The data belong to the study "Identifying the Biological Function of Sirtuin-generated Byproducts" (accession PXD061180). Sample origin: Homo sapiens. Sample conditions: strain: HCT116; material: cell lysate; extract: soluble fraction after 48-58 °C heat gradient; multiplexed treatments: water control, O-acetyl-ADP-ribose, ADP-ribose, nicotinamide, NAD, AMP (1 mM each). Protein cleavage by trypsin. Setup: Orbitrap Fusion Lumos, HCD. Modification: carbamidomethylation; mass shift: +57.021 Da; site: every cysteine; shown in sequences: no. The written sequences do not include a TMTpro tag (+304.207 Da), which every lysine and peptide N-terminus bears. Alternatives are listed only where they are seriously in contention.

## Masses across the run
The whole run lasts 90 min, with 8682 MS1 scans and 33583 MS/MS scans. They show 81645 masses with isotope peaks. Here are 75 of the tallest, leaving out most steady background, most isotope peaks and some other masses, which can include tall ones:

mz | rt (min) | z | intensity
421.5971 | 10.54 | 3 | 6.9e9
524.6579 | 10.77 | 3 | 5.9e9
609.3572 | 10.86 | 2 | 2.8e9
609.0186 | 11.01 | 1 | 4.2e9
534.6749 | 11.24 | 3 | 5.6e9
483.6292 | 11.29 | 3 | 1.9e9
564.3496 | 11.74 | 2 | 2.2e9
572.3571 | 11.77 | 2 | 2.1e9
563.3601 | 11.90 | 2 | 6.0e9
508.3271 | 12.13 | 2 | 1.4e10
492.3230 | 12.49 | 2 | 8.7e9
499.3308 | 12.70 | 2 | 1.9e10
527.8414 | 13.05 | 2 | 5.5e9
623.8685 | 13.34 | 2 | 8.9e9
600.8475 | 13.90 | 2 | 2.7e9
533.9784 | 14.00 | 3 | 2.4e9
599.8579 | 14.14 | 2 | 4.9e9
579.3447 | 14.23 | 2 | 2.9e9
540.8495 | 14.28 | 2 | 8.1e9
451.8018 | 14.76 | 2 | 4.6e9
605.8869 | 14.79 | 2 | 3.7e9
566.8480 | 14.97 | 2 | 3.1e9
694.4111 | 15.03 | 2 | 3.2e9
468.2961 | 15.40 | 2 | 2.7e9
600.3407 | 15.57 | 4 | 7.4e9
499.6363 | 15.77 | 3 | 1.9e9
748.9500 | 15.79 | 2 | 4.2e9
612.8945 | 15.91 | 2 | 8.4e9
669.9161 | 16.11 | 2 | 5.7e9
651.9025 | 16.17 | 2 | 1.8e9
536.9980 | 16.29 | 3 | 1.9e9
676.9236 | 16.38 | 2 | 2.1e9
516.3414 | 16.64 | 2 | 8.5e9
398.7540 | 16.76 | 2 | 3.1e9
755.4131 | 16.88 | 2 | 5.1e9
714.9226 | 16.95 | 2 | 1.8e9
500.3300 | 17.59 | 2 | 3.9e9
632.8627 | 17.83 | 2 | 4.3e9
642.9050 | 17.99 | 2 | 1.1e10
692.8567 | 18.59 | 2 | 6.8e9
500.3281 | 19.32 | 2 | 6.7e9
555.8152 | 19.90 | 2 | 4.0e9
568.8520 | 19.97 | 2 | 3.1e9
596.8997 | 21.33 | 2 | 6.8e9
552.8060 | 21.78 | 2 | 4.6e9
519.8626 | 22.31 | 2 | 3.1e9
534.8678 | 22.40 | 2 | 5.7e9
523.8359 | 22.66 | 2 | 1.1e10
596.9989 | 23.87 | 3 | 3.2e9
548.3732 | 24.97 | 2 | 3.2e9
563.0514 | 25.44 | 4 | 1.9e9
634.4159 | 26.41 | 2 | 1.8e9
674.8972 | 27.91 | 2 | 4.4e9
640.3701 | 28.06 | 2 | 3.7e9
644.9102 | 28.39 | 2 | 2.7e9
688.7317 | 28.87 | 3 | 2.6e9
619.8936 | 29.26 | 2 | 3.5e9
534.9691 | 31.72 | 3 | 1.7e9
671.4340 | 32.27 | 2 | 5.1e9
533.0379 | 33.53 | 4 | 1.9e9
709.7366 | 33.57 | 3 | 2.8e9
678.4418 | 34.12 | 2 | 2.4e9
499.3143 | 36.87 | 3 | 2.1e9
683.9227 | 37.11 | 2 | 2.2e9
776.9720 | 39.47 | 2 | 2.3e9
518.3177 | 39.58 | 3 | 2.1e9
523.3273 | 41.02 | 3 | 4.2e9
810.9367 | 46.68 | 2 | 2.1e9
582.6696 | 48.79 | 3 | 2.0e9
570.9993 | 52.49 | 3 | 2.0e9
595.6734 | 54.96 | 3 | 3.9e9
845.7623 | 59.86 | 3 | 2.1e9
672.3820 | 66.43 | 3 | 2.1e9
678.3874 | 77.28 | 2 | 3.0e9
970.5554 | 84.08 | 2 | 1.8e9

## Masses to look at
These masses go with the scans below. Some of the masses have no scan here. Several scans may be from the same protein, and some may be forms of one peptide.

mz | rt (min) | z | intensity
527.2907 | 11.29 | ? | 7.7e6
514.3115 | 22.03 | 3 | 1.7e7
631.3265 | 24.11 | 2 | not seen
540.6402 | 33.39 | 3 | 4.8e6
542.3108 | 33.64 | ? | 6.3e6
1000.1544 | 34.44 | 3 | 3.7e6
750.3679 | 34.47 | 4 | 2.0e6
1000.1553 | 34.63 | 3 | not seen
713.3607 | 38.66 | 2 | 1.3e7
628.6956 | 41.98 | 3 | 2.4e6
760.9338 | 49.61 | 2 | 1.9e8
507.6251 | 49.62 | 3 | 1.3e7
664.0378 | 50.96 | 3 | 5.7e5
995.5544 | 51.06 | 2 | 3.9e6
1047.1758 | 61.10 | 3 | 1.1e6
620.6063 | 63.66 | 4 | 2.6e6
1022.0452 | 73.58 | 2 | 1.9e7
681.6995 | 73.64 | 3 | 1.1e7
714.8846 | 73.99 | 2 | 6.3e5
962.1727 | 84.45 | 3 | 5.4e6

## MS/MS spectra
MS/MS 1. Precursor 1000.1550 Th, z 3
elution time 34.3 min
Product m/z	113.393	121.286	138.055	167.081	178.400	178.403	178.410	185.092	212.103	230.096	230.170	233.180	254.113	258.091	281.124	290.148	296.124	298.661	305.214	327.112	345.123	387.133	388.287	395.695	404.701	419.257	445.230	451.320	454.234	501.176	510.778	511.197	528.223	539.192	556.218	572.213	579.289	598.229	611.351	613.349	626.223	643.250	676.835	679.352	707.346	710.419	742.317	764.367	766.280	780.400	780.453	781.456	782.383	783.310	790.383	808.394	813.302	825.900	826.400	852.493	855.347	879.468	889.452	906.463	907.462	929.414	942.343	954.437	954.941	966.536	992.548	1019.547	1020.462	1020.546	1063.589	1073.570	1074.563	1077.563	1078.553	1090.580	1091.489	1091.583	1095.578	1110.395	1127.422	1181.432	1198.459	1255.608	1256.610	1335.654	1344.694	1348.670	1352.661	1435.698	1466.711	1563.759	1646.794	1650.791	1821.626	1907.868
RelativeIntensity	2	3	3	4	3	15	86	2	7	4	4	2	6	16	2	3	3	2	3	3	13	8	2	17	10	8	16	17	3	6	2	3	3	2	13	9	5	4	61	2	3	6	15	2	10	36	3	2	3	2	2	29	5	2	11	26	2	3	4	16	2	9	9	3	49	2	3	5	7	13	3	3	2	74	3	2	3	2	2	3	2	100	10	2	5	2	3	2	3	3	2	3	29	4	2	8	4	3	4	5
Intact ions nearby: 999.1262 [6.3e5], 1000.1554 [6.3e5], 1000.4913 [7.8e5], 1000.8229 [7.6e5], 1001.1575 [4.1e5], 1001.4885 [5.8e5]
Shortlist:
1. NCQTVLAPCSPNPCENAAVCK | secure, 99%
Protein: Neurogenic locus notch homolog protein 2 (NOTCH2, Q04721)
Peak assignments:
1091.583	b(7)
1020.546	b(6)
611.351	y(2)
907.462	b(5)
710.419	y(3)
1352.661	y(9)
781.456	y(4)
808.394	b(4)
451.320	y(1)
258.091	internal PC
852.493	y(5)
676.835	y(9)^2
556.218	internal PCSPN
966.536	y(6)
345.123	internal PCS
790.383	b(4)-H2O
707.346	b(3)
1095.578	y(7)
572.213	internal PCENA
889.452	b(5)-H2O
879.468	a(5)
419.257	b(1)
1563.759	y(11)
387.133	internal PCE
954.941	y(14)^2 isotope
212.103	internal PN
501.176	internal NPCE
643.250	internal PCENAA
1907.868	y(14)
782.383	y(11)^2
579.289	b(2)
954.437	y(14)^2
230.096	internal PC-CO
167.081	internal SP-H2O
1435.698	b(10)
1646.794	b(12)
826.400	y(12)^2 isotope
598.229	internal PNPCE
327.112	internal PCS-H2O
992.548	a(6)
825.900	y(12)^2
1074.563	b(7)-NH3
1256.610	y(8) isotope
1063.589	a(7)
1348.670	b(9)
1650.791	y(12)
305.214	whole tag
1466.711	y(10)
780.400	a(4)
1077.563	y(7)-H2O
679.352	a(3)
1255.608	y(8)
1073.570	b(7)-H2O
1078.553	y(7)-NH3
185.092	internal SP

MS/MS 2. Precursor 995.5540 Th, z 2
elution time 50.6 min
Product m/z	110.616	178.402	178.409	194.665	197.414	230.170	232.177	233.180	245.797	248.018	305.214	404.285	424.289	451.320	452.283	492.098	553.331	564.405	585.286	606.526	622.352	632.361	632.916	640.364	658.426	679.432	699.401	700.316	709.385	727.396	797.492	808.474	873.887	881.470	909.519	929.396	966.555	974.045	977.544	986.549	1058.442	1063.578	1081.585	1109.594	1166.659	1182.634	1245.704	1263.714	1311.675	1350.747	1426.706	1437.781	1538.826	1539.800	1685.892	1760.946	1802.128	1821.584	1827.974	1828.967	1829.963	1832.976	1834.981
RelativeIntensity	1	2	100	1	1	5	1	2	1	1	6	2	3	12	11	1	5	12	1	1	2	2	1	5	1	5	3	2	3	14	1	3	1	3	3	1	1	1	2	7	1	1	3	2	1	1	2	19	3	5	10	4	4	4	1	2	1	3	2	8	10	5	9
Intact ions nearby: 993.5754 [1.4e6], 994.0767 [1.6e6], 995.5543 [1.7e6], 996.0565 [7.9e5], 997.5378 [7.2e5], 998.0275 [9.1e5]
Shortlist:
1. FTSSPGLSTEDLK | secure, 99%
Protein: Peripheral plasma membrane protein CASK (CASK, O14936)
Peak assignments:
1263.714	y(9)
727.396	b(4)
451.320	y(1)
564.405	y(2)
452.283	b(1)
1426.706	b(11)
986.549	parent-H2O^2
305.214	whole tag
640.364	b(3)
679.432	y(3)
553.331	b(2)
1350.747	y(10)
1437.781	y(11)
1538.826	y(12)
1539.800	b(12)
1311.675	b(10)
881.470	b(6)
709.385	b(4)-H2O
699.401	a(4)
1081.585	b(8)
909.519	y(5)
808.474	y(4)
424.289	a(1)
622.352	b(3)-H2O
632.361	y(9)^2
1245.704	y(9)-H2O
1166.659	y(8)
585.286	internal PGLSTE
1182.634	b(9)
1063.578	b(8)-H2O

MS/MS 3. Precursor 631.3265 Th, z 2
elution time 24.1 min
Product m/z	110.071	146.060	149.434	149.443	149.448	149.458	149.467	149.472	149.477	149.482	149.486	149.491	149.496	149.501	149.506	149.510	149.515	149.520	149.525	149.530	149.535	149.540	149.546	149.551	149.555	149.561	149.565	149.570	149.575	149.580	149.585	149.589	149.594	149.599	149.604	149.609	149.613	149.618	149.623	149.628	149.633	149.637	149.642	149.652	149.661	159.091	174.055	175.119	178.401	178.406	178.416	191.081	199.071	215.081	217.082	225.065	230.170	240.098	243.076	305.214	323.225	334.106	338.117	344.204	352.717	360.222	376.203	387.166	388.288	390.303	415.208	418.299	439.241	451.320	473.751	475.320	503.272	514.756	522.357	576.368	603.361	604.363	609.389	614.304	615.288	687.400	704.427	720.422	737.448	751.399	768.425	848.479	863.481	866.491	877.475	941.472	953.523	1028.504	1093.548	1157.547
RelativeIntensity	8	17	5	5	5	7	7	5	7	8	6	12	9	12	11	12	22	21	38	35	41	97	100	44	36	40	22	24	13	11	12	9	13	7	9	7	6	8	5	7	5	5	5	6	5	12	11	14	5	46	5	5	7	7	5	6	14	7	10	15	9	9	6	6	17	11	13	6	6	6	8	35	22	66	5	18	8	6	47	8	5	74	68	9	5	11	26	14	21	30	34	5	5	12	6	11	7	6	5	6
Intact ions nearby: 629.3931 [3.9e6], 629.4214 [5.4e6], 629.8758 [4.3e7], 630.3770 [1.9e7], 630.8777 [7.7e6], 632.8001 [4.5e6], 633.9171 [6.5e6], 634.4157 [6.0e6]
Shortlist: not identified

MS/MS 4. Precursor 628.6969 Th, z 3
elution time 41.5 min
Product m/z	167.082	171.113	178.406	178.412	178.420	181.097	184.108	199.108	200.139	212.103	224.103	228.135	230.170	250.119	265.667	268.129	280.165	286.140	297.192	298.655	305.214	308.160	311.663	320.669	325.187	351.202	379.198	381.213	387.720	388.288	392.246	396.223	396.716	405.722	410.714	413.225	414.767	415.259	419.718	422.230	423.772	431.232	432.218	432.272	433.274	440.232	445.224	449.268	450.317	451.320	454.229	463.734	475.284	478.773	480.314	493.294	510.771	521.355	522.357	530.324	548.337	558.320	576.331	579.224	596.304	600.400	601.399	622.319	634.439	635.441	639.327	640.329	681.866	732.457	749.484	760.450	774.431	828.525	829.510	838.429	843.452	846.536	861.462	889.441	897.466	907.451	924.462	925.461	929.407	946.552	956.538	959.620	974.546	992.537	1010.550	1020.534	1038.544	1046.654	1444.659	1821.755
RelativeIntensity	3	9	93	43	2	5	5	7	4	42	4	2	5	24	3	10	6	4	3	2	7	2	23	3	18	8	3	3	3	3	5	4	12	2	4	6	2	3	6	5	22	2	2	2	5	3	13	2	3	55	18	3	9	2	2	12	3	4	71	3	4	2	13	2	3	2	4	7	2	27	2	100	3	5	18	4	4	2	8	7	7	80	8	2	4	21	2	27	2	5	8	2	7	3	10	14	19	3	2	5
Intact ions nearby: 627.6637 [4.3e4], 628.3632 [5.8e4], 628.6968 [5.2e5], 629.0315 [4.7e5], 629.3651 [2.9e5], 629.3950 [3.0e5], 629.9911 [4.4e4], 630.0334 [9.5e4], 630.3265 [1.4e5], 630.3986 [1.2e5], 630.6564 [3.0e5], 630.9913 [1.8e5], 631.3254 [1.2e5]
Shortlist:
1. STM[Oxidation]PTSLPNLAK | secure, 99%
Protein: Neurogenic locus notch homolog protein 2 (NOTCH2, Q04721)
Peak assignments:
640.329	b(3)
846.536	y(5)
522.357	y(2)
451.320	y(1)
212.103	internal PN
635.441	y(3)
925.461	b(6)
423.772	y(5)^2
907.451	b(6)-H2O
1038.544	b(7)
325.187	internal LPN
749.484	y(4)
1020.534	b(7)-H2O
576.331	b(3)-CH4SO
493.294	b(2)
1010.550	a(7)
268.129	internal PTS-H2O
475.284	b(2)-H2O
171.113	internal PT-CO
861.462	b(6)-CH4SO
829.510	y(5)-NH3
974.546	b(7)-CH4SO
305.214	whole tag
199.108	internal PT
838.429	b(5)
622.319	b(3)-H2O
184.108	internal PN-CO
392.246	b(1)
181.097	internal PT-H2O
732.457	y(4)-NH3
396.223	internal PNLA
897.466	a(6)
286.140	internal PTS
774.431	b(5)-CH4SO
200.139	internal NL-CO
1046.654	y(7)
415.259	y(5)-NH3^2
228.135	internal NL
480.314	y(6)^2
959.620	y(6)

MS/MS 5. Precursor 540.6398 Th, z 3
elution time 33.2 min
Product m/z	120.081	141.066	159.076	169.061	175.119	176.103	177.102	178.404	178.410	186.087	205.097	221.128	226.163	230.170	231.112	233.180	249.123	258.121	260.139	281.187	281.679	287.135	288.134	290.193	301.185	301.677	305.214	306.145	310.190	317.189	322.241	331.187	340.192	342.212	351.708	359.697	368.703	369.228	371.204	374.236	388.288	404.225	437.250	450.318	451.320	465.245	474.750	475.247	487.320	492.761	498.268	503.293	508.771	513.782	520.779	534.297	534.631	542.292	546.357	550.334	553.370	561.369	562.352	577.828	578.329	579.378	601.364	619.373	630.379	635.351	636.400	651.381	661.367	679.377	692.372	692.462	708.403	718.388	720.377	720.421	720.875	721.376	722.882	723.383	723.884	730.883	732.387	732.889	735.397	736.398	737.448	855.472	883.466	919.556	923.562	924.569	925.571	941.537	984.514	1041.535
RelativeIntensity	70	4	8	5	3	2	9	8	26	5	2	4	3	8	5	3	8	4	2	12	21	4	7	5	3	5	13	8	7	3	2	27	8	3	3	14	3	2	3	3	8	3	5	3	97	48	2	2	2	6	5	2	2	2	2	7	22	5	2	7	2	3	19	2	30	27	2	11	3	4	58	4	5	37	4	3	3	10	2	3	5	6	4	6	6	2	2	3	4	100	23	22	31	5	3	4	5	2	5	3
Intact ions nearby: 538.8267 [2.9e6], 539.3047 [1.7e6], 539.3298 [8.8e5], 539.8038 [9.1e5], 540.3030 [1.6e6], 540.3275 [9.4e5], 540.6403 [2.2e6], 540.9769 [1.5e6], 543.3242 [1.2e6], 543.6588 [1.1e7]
Shortlist:
1. CLTGFTGQK | secure, 99%
Protein: Neurogenic locus notch homolog protein 2 (NOTCH2, Q04721) (or a close relative)
Peak assignments:
736.398	b(4)
451.320	y(1)
120.081	imm(F)
636.400	y(3)
465.245	b(1)
679.377	b(3)
883.466	b(5)
578.329	b(2)
579.378	y(2)
737.448	y(4)
534.631	parent-H2O^3
855.472	a(5)
281.679	y(2)-NH3^2
562.352	y(2)-NH3
305.214	whole tag
619.373	y(3)-NH3
718.388	b(4)-H2O
177.102	internal GF-CO
249.123	internal FT
306.145	internal TGF
159.076	internal TG
550.334	a(2)
288.134	internal TGF-H2O
310.190	y(3)-NH3^2
290.193	y(2)^2
186.087	internal GQ
437.250	a(1)
661.367	b(3)-H2O
231.112	internal FT-H2O
984.514	b(6)
221.128	internal FT-CO
651.381	a(3)
287.135	internal TGQ
141.066	internal TG-H2O
720.421	y(4)-NH3
226.163	y(1)^2
1041.535	b(7)
708.403	a(4)
561.369	y(2)-H2O
205.097	internal GF
941.537	y(6)
369.228	y(4)^2

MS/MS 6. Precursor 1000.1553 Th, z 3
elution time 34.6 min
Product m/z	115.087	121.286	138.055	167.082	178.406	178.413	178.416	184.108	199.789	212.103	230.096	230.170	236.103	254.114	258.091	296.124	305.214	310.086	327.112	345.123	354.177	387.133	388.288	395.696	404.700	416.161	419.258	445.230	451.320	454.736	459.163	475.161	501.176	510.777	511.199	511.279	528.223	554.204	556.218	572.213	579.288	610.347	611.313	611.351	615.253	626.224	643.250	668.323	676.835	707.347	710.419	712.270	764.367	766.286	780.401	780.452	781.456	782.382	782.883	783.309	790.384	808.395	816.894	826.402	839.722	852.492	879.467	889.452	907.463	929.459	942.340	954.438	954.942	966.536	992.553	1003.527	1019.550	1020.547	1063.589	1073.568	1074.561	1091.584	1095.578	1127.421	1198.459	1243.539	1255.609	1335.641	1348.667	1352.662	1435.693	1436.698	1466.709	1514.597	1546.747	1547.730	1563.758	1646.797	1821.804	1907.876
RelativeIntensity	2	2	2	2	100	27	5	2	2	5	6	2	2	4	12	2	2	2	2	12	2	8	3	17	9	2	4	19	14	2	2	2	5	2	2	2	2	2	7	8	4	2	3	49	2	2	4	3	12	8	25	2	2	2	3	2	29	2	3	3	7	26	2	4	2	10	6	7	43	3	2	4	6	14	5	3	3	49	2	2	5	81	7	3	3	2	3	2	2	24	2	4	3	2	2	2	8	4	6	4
The same precursor as scan 1 and at about the same time. The peaks in common include that scan's y(8), y(9), y(9)^2, y(10), y(11), y(11)^2, y(14) and y(14)^2.
Shortlist:
1. NCQTVLAPCSPNPCENAAVCK | secure, 99%
Protein: Neurogenic locus notch homolog protein 2 (NOTCH2, Q04721)
Peak assignments:
1091.584	b(7)
611.351	y(2)
1020.547	b(6)
907.463	b(5)
781.456	y(4)
808.395	b(4)
710.419	y(3)
1352.662	y(9)
451.320	y(1)
966.536	y(6)
345.123	internal PCS
676.835	y(9)^2
258.091	internal PC
852.492	y(5)
387.133	internal PCE
707.347	b(3)
1563.758	y(11)
572.213	internal PCENA
790.384	b(4)-H2O
1095.578	y(7)
889.452	b(5)-H2O
556.218	internal PCSPN
230.096	internal PC-CO
954.942	y(14)^2 isotope
879.467	a(5)
212.103	internal PN
1074.561	b(7)-NH3
501.176	internal NPCE
992.553	a(6)
419.258	b(1)
1907.876	y(14)
954.438	y(14)^2
643.250	internal PCENAA
579.288	b(2)
1646.797	b(12)
1255.609	y(8)
782.883	y(11)^2 isotope
780.401	a(4)
1466.709	y(10)
668.323	y(9)-NH3^2
1003.527	b(6)-NH3
1348.667	b(9)
1335.641	y(9)-NH3
1435.693	b(10)
816.894	y(12)-H2O^2
305.214	whole tag
1063.589	a(7)
782.382	y(11)^2
459.163	internal CSPN
1073.568	b(7)-H2O
416.161	internal APCS
184.108	internal PN-CO
712.270	internal PNPCEN
327.112	internal PCS-H2O
475.161	internal CENA

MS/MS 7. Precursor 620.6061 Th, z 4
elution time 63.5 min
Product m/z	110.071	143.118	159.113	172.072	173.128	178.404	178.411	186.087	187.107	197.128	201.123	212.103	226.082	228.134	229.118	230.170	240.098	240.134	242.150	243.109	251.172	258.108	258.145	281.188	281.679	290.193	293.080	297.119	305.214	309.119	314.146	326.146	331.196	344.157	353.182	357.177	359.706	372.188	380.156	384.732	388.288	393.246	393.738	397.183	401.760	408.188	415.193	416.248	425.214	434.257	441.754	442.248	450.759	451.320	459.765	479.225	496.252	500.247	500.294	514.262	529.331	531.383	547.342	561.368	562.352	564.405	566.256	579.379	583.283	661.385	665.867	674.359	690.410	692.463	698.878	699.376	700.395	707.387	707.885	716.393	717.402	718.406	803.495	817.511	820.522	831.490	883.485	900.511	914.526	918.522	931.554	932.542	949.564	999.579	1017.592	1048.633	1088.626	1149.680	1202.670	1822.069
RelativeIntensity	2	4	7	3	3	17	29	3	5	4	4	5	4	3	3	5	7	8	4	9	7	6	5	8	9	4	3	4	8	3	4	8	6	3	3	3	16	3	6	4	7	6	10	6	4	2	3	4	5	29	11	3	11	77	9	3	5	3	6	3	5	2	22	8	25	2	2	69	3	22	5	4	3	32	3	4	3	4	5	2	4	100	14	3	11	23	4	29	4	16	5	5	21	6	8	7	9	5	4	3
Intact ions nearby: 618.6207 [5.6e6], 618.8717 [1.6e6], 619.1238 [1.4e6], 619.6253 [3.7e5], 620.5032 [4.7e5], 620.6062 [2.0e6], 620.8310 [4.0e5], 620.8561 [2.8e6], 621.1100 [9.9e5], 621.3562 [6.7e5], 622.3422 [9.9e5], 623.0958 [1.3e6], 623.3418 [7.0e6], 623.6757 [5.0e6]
Shortlist:
1. EINGISVANQTVEQLQK | secure, 99%
Protein: Peripheral plasma membrane protein CASK (CASK, O14936)
Peak assignments:
718.406	b(4)
451.320	y(1)
579.379	y(2)
692.463	y(3)
900.511	b(6)-H2O
434.257	b(1)
562.352	y(2)-NH3
831.490	b(5)
661.385	b(3)
547.342	b(2)
949.564	y(5)
918.522	b(6)
803.495	y(4)-NH3
820.522	y(4)
243.109	internal NQ
281.679	y(2)-NH3^2
1088.626	b(8)
326.146	internal NQT-H2O
561.368	y(2)-H2O
1017.592	b(7)
240.134	internal GIS-H2O
305.214	whole tag
240.098	internal EQ-H2O
1048.633	y(6)
159.113	internal SV-CO
258.108	internal EQ
999.579	b(7)-H2O
1149.680	y(7)
529.331	b(2)-H2O
932.542	y(5)-NH3
258.145	internal GIS
187.107	internal SV
931.554	y(5)-H2O
290.193	y(2)^2
314.146	internal ANQ
201.123	internal IS
242.150	internal QL
1202.670	b(9)
690.410	a(4)
173.128	internal IS-CO
372.188	internal NGIS
344.157	internal NQT
357.177	internal VEQ
228.134	internal IN
229.118	internal VE
415.193	internal ANQT
186.087	internal AN
172.072	internal NG
700.395	b(4)-H2O

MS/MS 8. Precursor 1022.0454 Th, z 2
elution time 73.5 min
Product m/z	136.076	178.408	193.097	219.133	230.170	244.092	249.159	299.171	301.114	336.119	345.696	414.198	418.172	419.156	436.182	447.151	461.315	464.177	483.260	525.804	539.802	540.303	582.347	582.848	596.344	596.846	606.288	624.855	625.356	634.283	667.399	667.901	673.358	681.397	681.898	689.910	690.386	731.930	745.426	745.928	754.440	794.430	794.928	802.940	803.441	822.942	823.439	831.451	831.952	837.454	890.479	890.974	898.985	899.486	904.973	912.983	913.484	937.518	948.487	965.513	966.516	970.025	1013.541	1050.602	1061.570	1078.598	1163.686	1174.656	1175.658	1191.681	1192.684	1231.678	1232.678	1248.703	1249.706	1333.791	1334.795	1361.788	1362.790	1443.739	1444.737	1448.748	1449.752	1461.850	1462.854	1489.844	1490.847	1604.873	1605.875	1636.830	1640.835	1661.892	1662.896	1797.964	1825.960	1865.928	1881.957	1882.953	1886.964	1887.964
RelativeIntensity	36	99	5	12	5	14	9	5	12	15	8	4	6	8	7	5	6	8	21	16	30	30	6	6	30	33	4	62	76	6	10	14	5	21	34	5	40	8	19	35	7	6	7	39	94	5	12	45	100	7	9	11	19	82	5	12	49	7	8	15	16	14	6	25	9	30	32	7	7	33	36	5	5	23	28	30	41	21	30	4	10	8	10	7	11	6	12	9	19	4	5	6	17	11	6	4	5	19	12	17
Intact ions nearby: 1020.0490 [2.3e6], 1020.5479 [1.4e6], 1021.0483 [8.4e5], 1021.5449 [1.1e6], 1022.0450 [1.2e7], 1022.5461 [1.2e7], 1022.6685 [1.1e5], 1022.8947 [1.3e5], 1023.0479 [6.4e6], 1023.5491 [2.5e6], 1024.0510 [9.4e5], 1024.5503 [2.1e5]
Shortlist:
1. RNDFQLIGIQDGYLS | secure, 99%
Protein: Eukaryotic translation initiation factor 5A-1 (EIF5A, P63241) (or a close relative)
Peak assignments:
625.356	b(8)^2 isotope
624.855	b(8)^2
831.451	b(12)^2
1334.795	a(9) isotope
690.386	b(3)
802.940	b(11)^2
1192.684	b(7) isotope
136.076	imm(Y)
681.898	b(9)^2 isotope
596.846	b(7)^2 isotope
1191.681	b(7)
1163.686	a(7)
1362.790	b(9) isotope
1078.598	b(6)
596.344	b(7)^2
1333.791	a(9)
1249.706	b(8) isotope
1050.602	a(6)
1248.703	b(8)
681.397	b(9)^2
1361.788	b(9)
745.426	b(10)^2
966.516	b(5) isotope
965.513	b(5)
336.119	internal DGY
912.983	b(13)^2
219.133	y(2)
301.114	internal QDG
1462.854	a(10) isotope
1061.570	b(6)-NH3
1604.873	b(11)
948.487	b(5)-NH3
464.177	internal QDGY
937.518	a(5)
1175.658	b(7)-NH3 isotope
837.454	b(4)
794.928	b(11)-NH3^2 isotope
1461.850	a(10)
1174.656	b(7)-NH3
1661.892	b(12)
1013.541	parent-NH3^2
461.315	b(1)
794.430	b(11)-NH3^2
1489.844	b(10)
299.171	internal GIQ
673.358	b(3)-NH3
1232.678	b(8)-NH3 isotope
1231.678	b(8)-NH3
822.942	b(12)-NH3^2
414.198	internal GIQD

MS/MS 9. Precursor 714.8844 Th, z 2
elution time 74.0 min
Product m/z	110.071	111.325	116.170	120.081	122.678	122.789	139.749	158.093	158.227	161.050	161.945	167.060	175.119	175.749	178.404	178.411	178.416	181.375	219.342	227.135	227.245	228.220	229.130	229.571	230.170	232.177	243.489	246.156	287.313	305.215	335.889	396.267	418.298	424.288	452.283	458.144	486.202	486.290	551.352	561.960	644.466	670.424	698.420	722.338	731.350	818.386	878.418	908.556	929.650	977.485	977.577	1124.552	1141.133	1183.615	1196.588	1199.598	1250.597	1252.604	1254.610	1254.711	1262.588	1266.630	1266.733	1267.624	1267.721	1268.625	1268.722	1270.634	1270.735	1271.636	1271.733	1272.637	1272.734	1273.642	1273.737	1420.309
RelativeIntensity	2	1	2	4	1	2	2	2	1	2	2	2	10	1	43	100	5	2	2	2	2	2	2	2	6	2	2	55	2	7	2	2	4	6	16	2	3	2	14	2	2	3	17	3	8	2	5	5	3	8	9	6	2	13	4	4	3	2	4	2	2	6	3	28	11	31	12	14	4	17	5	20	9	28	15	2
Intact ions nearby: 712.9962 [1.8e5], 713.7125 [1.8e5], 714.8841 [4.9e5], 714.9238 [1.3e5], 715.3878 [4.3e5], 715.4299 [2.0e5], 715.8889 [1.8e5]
Shortlist: not identified

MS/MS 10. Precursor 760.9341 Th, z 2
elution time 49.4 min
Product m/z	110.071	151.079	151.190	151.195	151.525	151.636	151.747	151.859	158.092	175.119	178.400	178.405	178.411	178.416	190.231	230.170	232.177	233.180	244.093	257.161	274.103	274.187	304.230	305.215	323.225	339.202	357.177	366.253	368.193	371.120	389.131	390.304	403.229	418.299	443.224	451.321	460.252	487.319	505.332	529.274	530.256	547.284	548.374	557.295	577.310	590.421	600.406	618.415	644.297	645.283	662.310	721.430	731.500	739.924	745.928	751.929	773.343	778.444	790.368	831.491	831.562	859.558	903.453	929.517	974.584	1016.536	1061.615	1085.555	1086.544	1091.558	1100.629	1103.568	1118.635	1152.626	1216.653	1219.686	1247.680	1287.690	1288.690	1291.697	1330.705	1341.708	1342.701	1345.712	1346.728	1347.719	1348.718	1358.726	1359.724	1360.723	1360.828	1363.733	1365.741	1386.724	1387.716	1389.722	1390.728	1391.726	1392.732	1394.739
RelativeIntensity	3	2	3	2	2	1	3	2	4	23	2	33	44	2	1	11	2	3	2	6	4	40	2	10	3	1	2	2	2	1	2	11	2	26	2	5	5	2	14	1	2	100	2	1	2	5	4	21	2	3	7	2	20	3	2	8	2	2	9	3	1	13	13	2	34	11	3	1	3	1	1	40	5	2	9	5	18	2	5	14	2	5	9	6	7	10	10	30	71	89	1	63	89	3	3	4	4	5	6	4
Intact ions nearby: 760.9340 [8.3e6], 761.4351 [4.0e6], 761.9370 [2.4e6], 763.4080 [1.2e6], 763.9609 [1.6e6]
Shortlist:
1. LSLLQDSGEVR | secure, 99%
Protein: Eukaryotic translation initiation factor 5A-1 (EIF5A, P63241)
Peak assignments:
547.284	y(5)
274.187	y(2)
1103.568	y(10)
974.584	b(6)
418.299	b(1)
175.119	y(1)
618.415	b(3)
731.500	b(4)
1247.680	b(9)
505.332	b(2)
903.453	y(8)
859.558	b(5)
1016.536	y(9)
390.304	a(1)
305.215	whole tag
790.368	y(7)
751.929	parent-H2O^2
662.310	y(6)
257.161	y(2)-NH3
1118.635	b(8)
460.252	y(4)
1219.686	a(9)
590.421	a(3)
274.103	internal SGE
600.406	b(3)-H2O
158.092	y(1)-NH3
1061.615	b(7)
645.283	y(6)-NH3
1086.544	y(10)-NH3
244.093	internal QD
403.229	y(3)
773.343	y(7)-NH3
357.177	internal LQD
644.297	y(6)-H2O
389.131	internal DSGE
487.319	b(2)-H2O
530.256	y(5)-NH3
443.224	y(4)-NH3
1085.555	y(10)-H2O
1100.629	b(8)-H2O
529.274	y(5)-H2O
831.562	a(5)

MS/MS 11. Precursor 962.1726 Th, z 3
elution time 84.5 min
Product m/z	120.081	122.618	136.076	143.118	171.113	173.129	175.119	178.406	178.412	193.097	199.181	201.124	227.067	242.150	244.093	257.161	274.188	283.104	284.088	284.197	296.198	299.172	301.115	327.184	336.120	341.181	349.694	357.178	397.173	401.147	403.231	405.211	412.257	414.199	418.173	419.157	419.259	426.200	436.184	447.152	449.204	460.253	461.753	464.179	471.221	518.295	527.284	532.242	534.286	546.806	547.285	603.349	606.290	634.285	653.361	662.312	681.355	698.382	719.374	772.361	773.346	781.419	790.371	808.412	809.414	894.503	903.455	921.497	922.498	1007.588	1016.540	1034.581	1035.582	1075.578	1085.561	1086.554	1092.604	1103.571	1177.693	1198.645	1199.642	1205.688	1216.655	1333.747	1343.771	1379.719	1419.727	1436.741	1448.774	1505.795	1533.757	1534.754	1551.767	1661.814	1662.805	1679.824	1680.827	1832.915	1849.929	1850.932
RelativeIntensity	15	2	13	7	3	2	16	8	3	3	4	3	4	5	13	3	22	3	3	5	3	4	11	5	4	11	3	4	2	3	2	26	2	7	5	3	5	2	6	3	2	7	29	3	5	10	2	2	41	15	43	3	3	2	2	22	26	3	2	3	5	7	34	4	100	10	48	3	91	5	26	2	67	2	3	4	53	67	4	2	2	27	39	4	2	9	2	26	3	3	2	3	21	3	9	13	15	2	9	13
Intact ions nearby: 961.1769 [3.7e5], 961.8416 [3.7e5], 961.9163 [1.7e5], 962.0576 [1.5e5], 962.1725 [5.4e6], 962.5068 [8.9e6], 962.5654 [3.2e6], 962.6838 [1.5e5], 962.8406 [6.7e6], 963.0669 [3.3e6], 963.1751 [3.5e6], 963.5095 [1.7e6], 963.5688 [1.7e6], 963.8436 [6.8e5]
Compared with scan 10, this peptide measures about 1363.64 Da heavier. Shared peaks include that scan's y(3), y(4), y(5), y(6), y(7), y(8), y(9) and y(10).
Shortlist:
1. NDFQLIGIQDGYLSLLQDSGEVR | secure, 99%
Protein: Eukaryotic translation initiation factor 5A-1 (EIF5A, P63241)
Peak assignments:
809.414	b(4)
922.498	b(5)
1103.571	y(10)
1035.582	b(6)
1092.604	b(7)
903.455	y(8)
547.285	y(5)
534.286	b(2)
1216.655	y(11)
790.371	y(7)
1205.688	b(8)
1436.741	y(13)
681.355	b(3)
1016.540	y(9)
662.312	y(6)
274.188	y(2)
1551.767	y(14)
175.119	y(1)
1680.827	y(15) isotope
120.081	imm(F)
244.093	internal QD
1679.824	y(15)
136.076	imm(Y)
1850.932	y(17) isotope
301.115	internal QDG
894.503	a(5)
1849.929	y(17)
1379.719	y(12)
1662.805	y(15)-NH3
460.253	y(4)
781.419	a(4)
143.118	internal IG-CO
414.199	internal GIQD
773.346	y(7)-NH3
1007.588	a(6)
419.259	b(1)
242.150	internal QL
284.197	internal LIG
336.120	internal DGY
1177.693	a(8)
299.172	internal GIQ
1333.747	b(9)
1086.554	y(10)-NH3
357.178	internal IQD
464.179	internal QDGY
772.361	y(7)-H2O
1085.561	y(10)-H2O
1505.795	b(11)
1448.774	b(10)
1534.754	y(14)-NH3
171.113	internal IG
1661.814	y(15)-H2O
201.124	internal LS
257.161	y(2)-NH3
1832.915	y(17)-NH3
1075.578	b(7)-NH3
403.231	y(3)
1199.642	y(11)-H2O isotope
412.257	internal QLIG
1198.645	y(11)-H2O
173.129	internal LS-CO
1419.727	y(13)-NH3
653.361	a(3)
1533.757	y(14)-H2O
449.204	internal DGYL

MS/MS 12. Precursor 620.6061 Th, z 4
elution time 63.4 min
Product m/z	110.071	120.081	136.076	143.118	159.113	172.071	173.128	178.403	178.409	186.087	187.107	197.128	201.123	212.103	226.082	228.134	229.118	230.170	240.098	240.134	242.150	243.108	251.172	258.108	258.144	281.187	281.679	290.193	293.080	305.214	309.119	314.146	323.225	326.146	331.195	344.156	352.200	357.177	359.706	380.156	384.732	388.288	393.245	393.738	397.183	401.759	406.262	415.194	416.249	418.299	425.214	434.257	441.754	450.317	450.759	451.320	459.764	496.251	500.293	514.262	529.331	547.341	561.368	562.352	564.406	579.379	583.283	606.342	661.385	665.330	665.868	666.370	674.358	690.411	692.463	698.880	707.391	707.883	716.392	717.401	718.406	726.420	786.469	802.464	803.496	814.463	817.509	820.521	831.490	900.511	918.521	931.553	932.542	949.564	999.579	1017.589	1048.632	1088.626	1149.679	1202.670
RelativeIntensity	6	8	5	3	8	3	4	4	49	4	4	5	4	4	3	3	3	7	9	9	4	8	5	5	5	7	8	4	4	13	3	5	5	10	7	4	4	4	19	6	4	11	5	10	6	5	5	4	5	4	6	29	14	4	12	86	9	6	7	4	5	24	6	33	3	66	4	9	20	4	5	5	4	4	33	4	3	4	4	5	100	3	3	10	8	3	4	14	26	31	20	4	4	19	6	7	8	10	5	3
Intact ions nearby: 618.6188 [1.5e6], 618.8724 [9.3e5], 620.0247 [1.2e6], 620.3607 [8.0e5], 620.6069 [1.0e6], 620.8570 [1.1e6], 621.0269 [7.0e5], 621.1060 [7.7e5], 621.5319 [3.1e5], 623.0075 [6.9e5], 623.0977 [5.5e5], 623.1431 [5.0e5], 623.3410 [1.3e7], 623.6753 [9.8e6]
Same precursor as scan 7 and at about the same time. The peaks in common include that scan's y(1), y(2), y(2)^2, y(3), y(4), y(5), y(6) and y(7).
Shortlist:
1. EINGISVANQTVEQLQK | secure, 99%
Protein: Peripheral plasma membrane protein CASK (CASK, O14936)
Peak assignments:
718.406	b(4)
451.320	y(1)
579.379	y(2)
562.352	y(2)-NH3
692.463	y(3)
900.511	b(6)-H2O
434.257	b(1)
831.490	b(5)
547.341	b(2)
661.385	b(3)
918.521	b(6)
949.564	y(5)
820.521	y(4)
305.214	whole tag
1088.626	b(8)
326.146	internal NQT-H2O
240.098	internal EQ-H2O
240.134	internal GIS-H2O
803.496	y(4)-NH3
281.679	y(2)-NH3^2
159.113	internal SV-CO
243.108	internal NQ
1048.632	y(6)
1017.589	b(7)
561.368	y(2)-H2O
999.579	b(7)-H2O
1149.679	y(7)
314.146	internal ANQ
258.108	internal EQ
529.331	b(2)-H2O
258.144	internal GIS
406.262	a(1)
187.107	internal SV
344.156	internal NQT
290.193	y(2)^2
932.542	y(5)-NH3
201.123	internal IS
931.553	y(5)-H2O
690.411	a(4)
173.128	internal IS-CO
415.194	internal ANQT
186.087	internal AN
242.150	internal QL
357.177	internal VEQ
172.071	internal NG
814.463	b(5)-NH3
229.118	internal VE
228.134	internal IN
1202.670	b(9)

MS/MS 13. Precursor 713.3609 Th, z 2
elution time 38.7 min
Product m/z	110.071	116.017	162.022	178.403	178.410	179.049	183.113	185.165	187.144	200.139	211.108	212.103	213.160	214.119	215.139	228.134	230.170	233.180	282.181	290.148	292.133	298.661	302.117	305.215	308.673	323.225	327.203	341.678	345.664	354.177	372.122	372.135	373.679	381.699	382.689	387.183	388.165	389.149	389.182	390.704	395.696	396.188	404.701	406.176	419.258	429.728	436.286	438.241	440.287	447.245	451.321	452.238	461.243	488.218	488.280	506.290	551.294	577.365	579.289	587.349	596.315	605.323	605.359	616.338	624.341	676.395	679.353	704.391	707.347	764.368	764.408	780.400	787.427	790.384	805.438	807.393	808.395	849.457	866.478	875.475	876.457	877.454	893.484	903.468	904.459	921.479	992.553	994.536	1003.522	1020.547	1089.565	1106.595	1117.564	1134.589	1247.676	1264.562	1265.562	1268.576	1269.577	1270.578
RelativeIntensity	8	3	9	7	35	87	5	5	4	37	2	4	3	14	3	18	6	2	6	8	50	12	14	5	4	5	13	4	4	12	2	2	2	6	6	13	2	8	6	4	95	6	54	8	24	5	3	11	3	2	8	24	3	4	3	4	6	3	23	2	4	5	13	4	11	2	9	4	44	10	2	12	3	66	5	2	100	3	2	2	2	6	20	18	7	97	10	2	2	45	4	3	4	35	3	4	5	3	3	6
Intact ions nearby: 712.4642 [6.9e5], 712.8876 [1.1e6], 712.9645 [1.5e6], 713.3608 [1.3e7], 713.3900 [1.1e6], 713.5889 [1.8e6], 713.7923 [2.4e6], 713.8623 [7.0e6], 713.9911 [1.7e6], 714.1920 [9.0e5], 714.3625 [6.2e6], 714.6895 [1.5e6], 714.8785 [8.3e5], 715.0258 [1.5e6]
Shortlist:
1. NCQTLVNLC | secure, 99%
Protein: Neurogenic locus notch homolog protein 2 (NOTCH2, Q04721)
Peak assignments:
808.395	b(4)
921.479	b(5)
179.049	y(1)
790.384	b(4)-H2O
292.133	y(2)
1020.547	b(6)
707.347	b(3)
200.139	internal NL-CO
1134.589	b(7)
419.258	b(1)
579.289	b(2)
893.484	a(5)
903.468	b(5)-H2O
228.134	internal NL
214.119	internal VN
327.203	internal LVN
780.400	a(4)
992.553	a(6)
679.353	a(3)
389.149	y(3)-NH3
406.176	y(3)
904.459	b(5)-NH3
551.294	a(2)
185.165	internal LV-CO
305.215	whole tag
488.218	y(4)-NH3
1117.564	b(7)-NH3
187.144	internal TL-CO
1106.595	a(7)
215.139	internal TL
440.287	internal LVNL
213.160	internal LV
1247.676	b(8)
388.165	y(3)-H2O
1003.522	b(6)-NH3

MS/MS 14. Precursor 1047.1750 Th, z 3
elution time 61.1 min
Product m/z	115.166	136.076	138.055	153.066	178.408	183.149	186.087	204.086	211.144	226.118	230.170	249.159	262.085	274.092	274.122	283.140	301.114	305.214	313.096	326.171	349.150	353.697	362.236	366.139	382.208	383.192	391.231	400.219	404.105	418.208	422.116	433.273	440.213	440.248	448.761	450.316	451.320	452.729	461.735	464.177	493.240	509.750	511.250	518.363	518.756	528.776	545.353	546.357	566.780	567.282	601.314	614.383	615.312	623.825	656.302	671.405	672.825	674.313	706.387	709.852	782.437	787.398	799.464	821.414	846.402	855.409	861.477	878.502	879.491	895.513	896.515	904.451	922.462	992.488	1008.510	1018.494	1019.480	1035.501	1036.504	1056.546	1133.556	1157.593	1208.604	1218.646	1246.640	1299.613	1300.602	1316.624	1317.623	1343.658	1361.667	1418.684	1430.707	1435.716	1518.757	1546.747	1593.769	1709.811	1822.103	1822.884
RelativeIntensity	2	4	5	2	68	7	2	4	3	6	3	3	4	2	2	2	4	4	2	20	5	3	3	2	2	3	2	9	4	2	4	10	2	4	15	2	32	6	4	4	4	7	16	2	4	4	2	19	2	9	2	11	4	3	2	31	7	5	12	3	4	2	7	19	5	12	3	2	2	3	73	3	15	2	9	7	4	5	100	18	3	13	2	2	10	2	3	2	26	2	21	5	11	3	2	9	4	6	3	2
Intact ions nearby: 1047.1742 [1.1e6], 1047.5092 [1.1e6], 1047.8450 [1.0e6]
Shortlist:
1. GALCDTNPLN[Deamidated]GQYICTCPQGYK | secure, 99%
Protein: Neurogenic locus notch homolog protein 2 (NOTCH2, Q04721)
Peak assignments:
1036.504	b(7)
896.515	y(5)
451.320	y(1)
671.405	y(3)
1317.623	y(8)
1361.667	b(10)
326.171	internal PLN[Deamidated]
546.357	b(3)
821.414	b(5)
1056.546	y(6)
511.250	internal PLN[Deamidated]GQ
922.462	b(6)
448.761	y(5)^2
1157.593	y(7)
706.387	b(4)
614.383	y(2)
1430.707	y(9)
433.273	b(2)
1246.640	b(9)
1546.747	b(12)
1008.510	a(7)
183.149	internal PL-CO
1018.494	b(7)-H2O
799.464	y(4)
1709.811	b(13)
226.118	internal PQ
349.150	internal GQY
674.313	internal PLN[Deamidated]GQY
1418.684	b(11)
422.116	internal CTC
464.177	internal N[Deamidated]GQY
305.214	whole tag
404.105	internal CTC-H2O
1019.480	b(7)-NH3
1593.769	y(10)
301.114	internal N[Deamidated]GQ
262.085	internal CT
136.076	imm(Y)
528.776	y(6)^2
782.437	y(4)-NH3
440.248	y(5)-NH3^2
904.451	b(6)-H2O
1300.602	y(8)-NH3
211.144	internal PL
1133.556	b(8)
383.192	internal PLN[Deamidated]G
362.236	b(1)
1822.884	b(14)
440.213	internal NPLN[Deamidated]
186.087	internal GQ
283.140	internal PQG
518.363	a(3)
1343.658	b(10)-H2O
1218.646	a(9)
274.122	internal LC
879.491	y(5)-NH3
1518.757	a(12)
1299.613	y(8)-H2O

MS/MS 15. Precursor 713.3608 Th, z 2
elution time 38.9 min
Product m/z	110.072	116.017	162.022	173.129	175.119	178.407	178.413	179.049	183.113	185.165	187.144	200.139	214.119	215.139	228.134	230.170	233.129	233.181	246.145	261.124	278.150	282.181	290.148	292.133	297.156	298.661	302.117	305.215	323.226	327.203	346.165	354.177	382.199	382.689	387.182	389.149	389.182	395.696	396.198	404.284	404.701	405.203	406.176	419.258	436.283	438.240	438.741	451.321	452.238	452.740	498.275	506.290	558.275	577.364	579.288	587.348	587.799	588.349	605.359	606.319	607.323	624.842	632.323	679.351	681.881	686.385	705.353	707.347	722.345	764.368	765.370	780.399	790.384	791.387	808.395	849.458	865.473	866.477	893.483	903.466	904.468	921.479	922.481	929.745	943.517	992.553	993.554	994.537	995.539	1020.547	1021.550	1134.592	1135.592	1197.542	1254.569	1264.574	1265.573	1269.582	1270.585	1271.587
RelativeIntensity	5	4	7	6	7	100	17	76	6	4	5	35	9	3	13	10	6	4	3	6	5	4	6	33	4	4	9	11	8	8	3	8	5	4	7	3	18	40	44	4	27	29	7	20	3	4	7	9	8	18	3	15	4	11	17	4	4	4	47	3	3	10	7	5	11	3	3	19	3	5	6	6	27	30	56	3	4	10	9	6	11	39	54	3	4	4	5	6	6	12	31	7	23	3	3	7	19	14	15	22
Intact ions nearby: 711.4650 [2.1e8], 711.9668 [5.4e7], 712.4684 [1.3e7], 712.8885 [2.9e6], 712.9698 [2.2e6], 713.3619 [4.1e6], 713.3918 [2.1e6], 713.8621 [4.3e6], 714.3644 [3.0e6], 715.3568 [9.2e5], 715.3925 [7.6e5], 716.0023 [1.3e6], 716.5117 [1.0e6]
The same precursor as scan 13 and at about the same time. Shared peaks include that scan's b(3), b(4), b(5), b(6), b(7), y(1), y(2) and y(3).
Shortlist:
1. NCQTLVNLC | secure, 99%
Protein: Neurogenic locus notch homolog protein 2 (NOTCH2, Q04721)
Peak assignments:
179.049	y(1)
808.395	b(4)
921.479	b(5)
292.133	y(2)
790.384	b(4)-H2O
419.258	b(1)
707.347	b(3)
579.288	b(2)
1020.547	b(6)
305.215	whole tag
893.483	a(5)
327.203	internal LVN
1134.592	b(7)
406.176	y(3)
780.399	a(4)
903.466	b(5)-H2O
679.351	a(3)
992.553	a(6)
389.149	y(3)-NH3

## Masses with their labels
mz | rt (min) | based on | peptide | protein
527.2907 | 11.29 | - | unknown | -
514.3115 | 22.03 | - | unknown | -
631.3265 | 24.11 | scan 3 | unknown | -
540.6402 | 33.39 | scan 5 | CLTGFTGQK | NOTCH2 (or a close relative)
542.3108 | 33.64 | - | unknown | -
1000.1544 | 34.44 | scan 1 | NCQTVLAPCSPNPCENAAVCK | NOTCH2
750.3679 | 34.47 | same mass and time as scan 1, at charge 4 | NCQTVLAPCSPNPCENAAVCK | NOTCH2
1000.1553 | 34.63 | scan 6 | NCQTVLAPCSPNPCENAAVCK | NOTCH2
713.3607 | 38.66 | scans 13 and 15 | NCQTLVNLC | NOTCH2
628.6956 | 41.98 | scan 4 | STM[Oxidation]PTSLPNLAK | NOTCH2
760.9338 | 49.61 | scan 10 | LSLLQDSGEVR | EIF5A
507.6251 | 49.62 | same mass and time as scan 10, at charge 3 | LSLLQDSGEVR | EIF5A
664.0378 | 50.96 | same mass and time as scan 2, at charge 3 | FTSSPGLSTEDLK | CASK
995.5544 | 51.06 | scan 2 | FTSSPGLSTEDLK | CASK
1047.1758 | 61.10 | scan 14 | GALCDTNPLN[Deamidated]GQYICTCPQGYK | NOTCH2
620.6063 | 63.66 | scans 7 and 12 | EINGISVANQTVEQLQK | CASK
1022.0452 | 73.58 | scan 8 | RNDFQLIGIQDGYLS | EIF5A (or a close relative)
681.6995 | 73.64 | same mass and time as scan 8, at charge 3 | RNDFQLIGIQDGYLS | EIF5A (or a close relative)
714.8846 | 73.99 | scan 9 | unknown | -
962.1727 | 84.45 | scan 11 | NDFQLIGIQDGYLSLLQDSGEVR | EIF5A

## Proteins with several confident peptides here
- Scans 1, 4, 5, 6, 13, 14 and 15: 5 peptides of Neurogenic locus notch homolog protein 2 (NOTCH2, Q04721). These scans cover residues 170-178, 387-408, 829-849, 1059-1067 and 2110-2121 of its 2471 residues. 1 of the peptides could also come from a close relative.
- Scans 2, 7 and 12: 2 peptides of Peripheral plasma membrane protein CASK (CASK, O14936). These scans cover residues 48-60 and 538-554 of its 926 residues.
- Scans 8, 10 and 11: 3 peptides of Eukaryotic translation initiation factor 5A-1 (EIF5A, P63241). These scans cover residues 86-109 of its 154 residues. 1 of the peptides could also come from a close relative.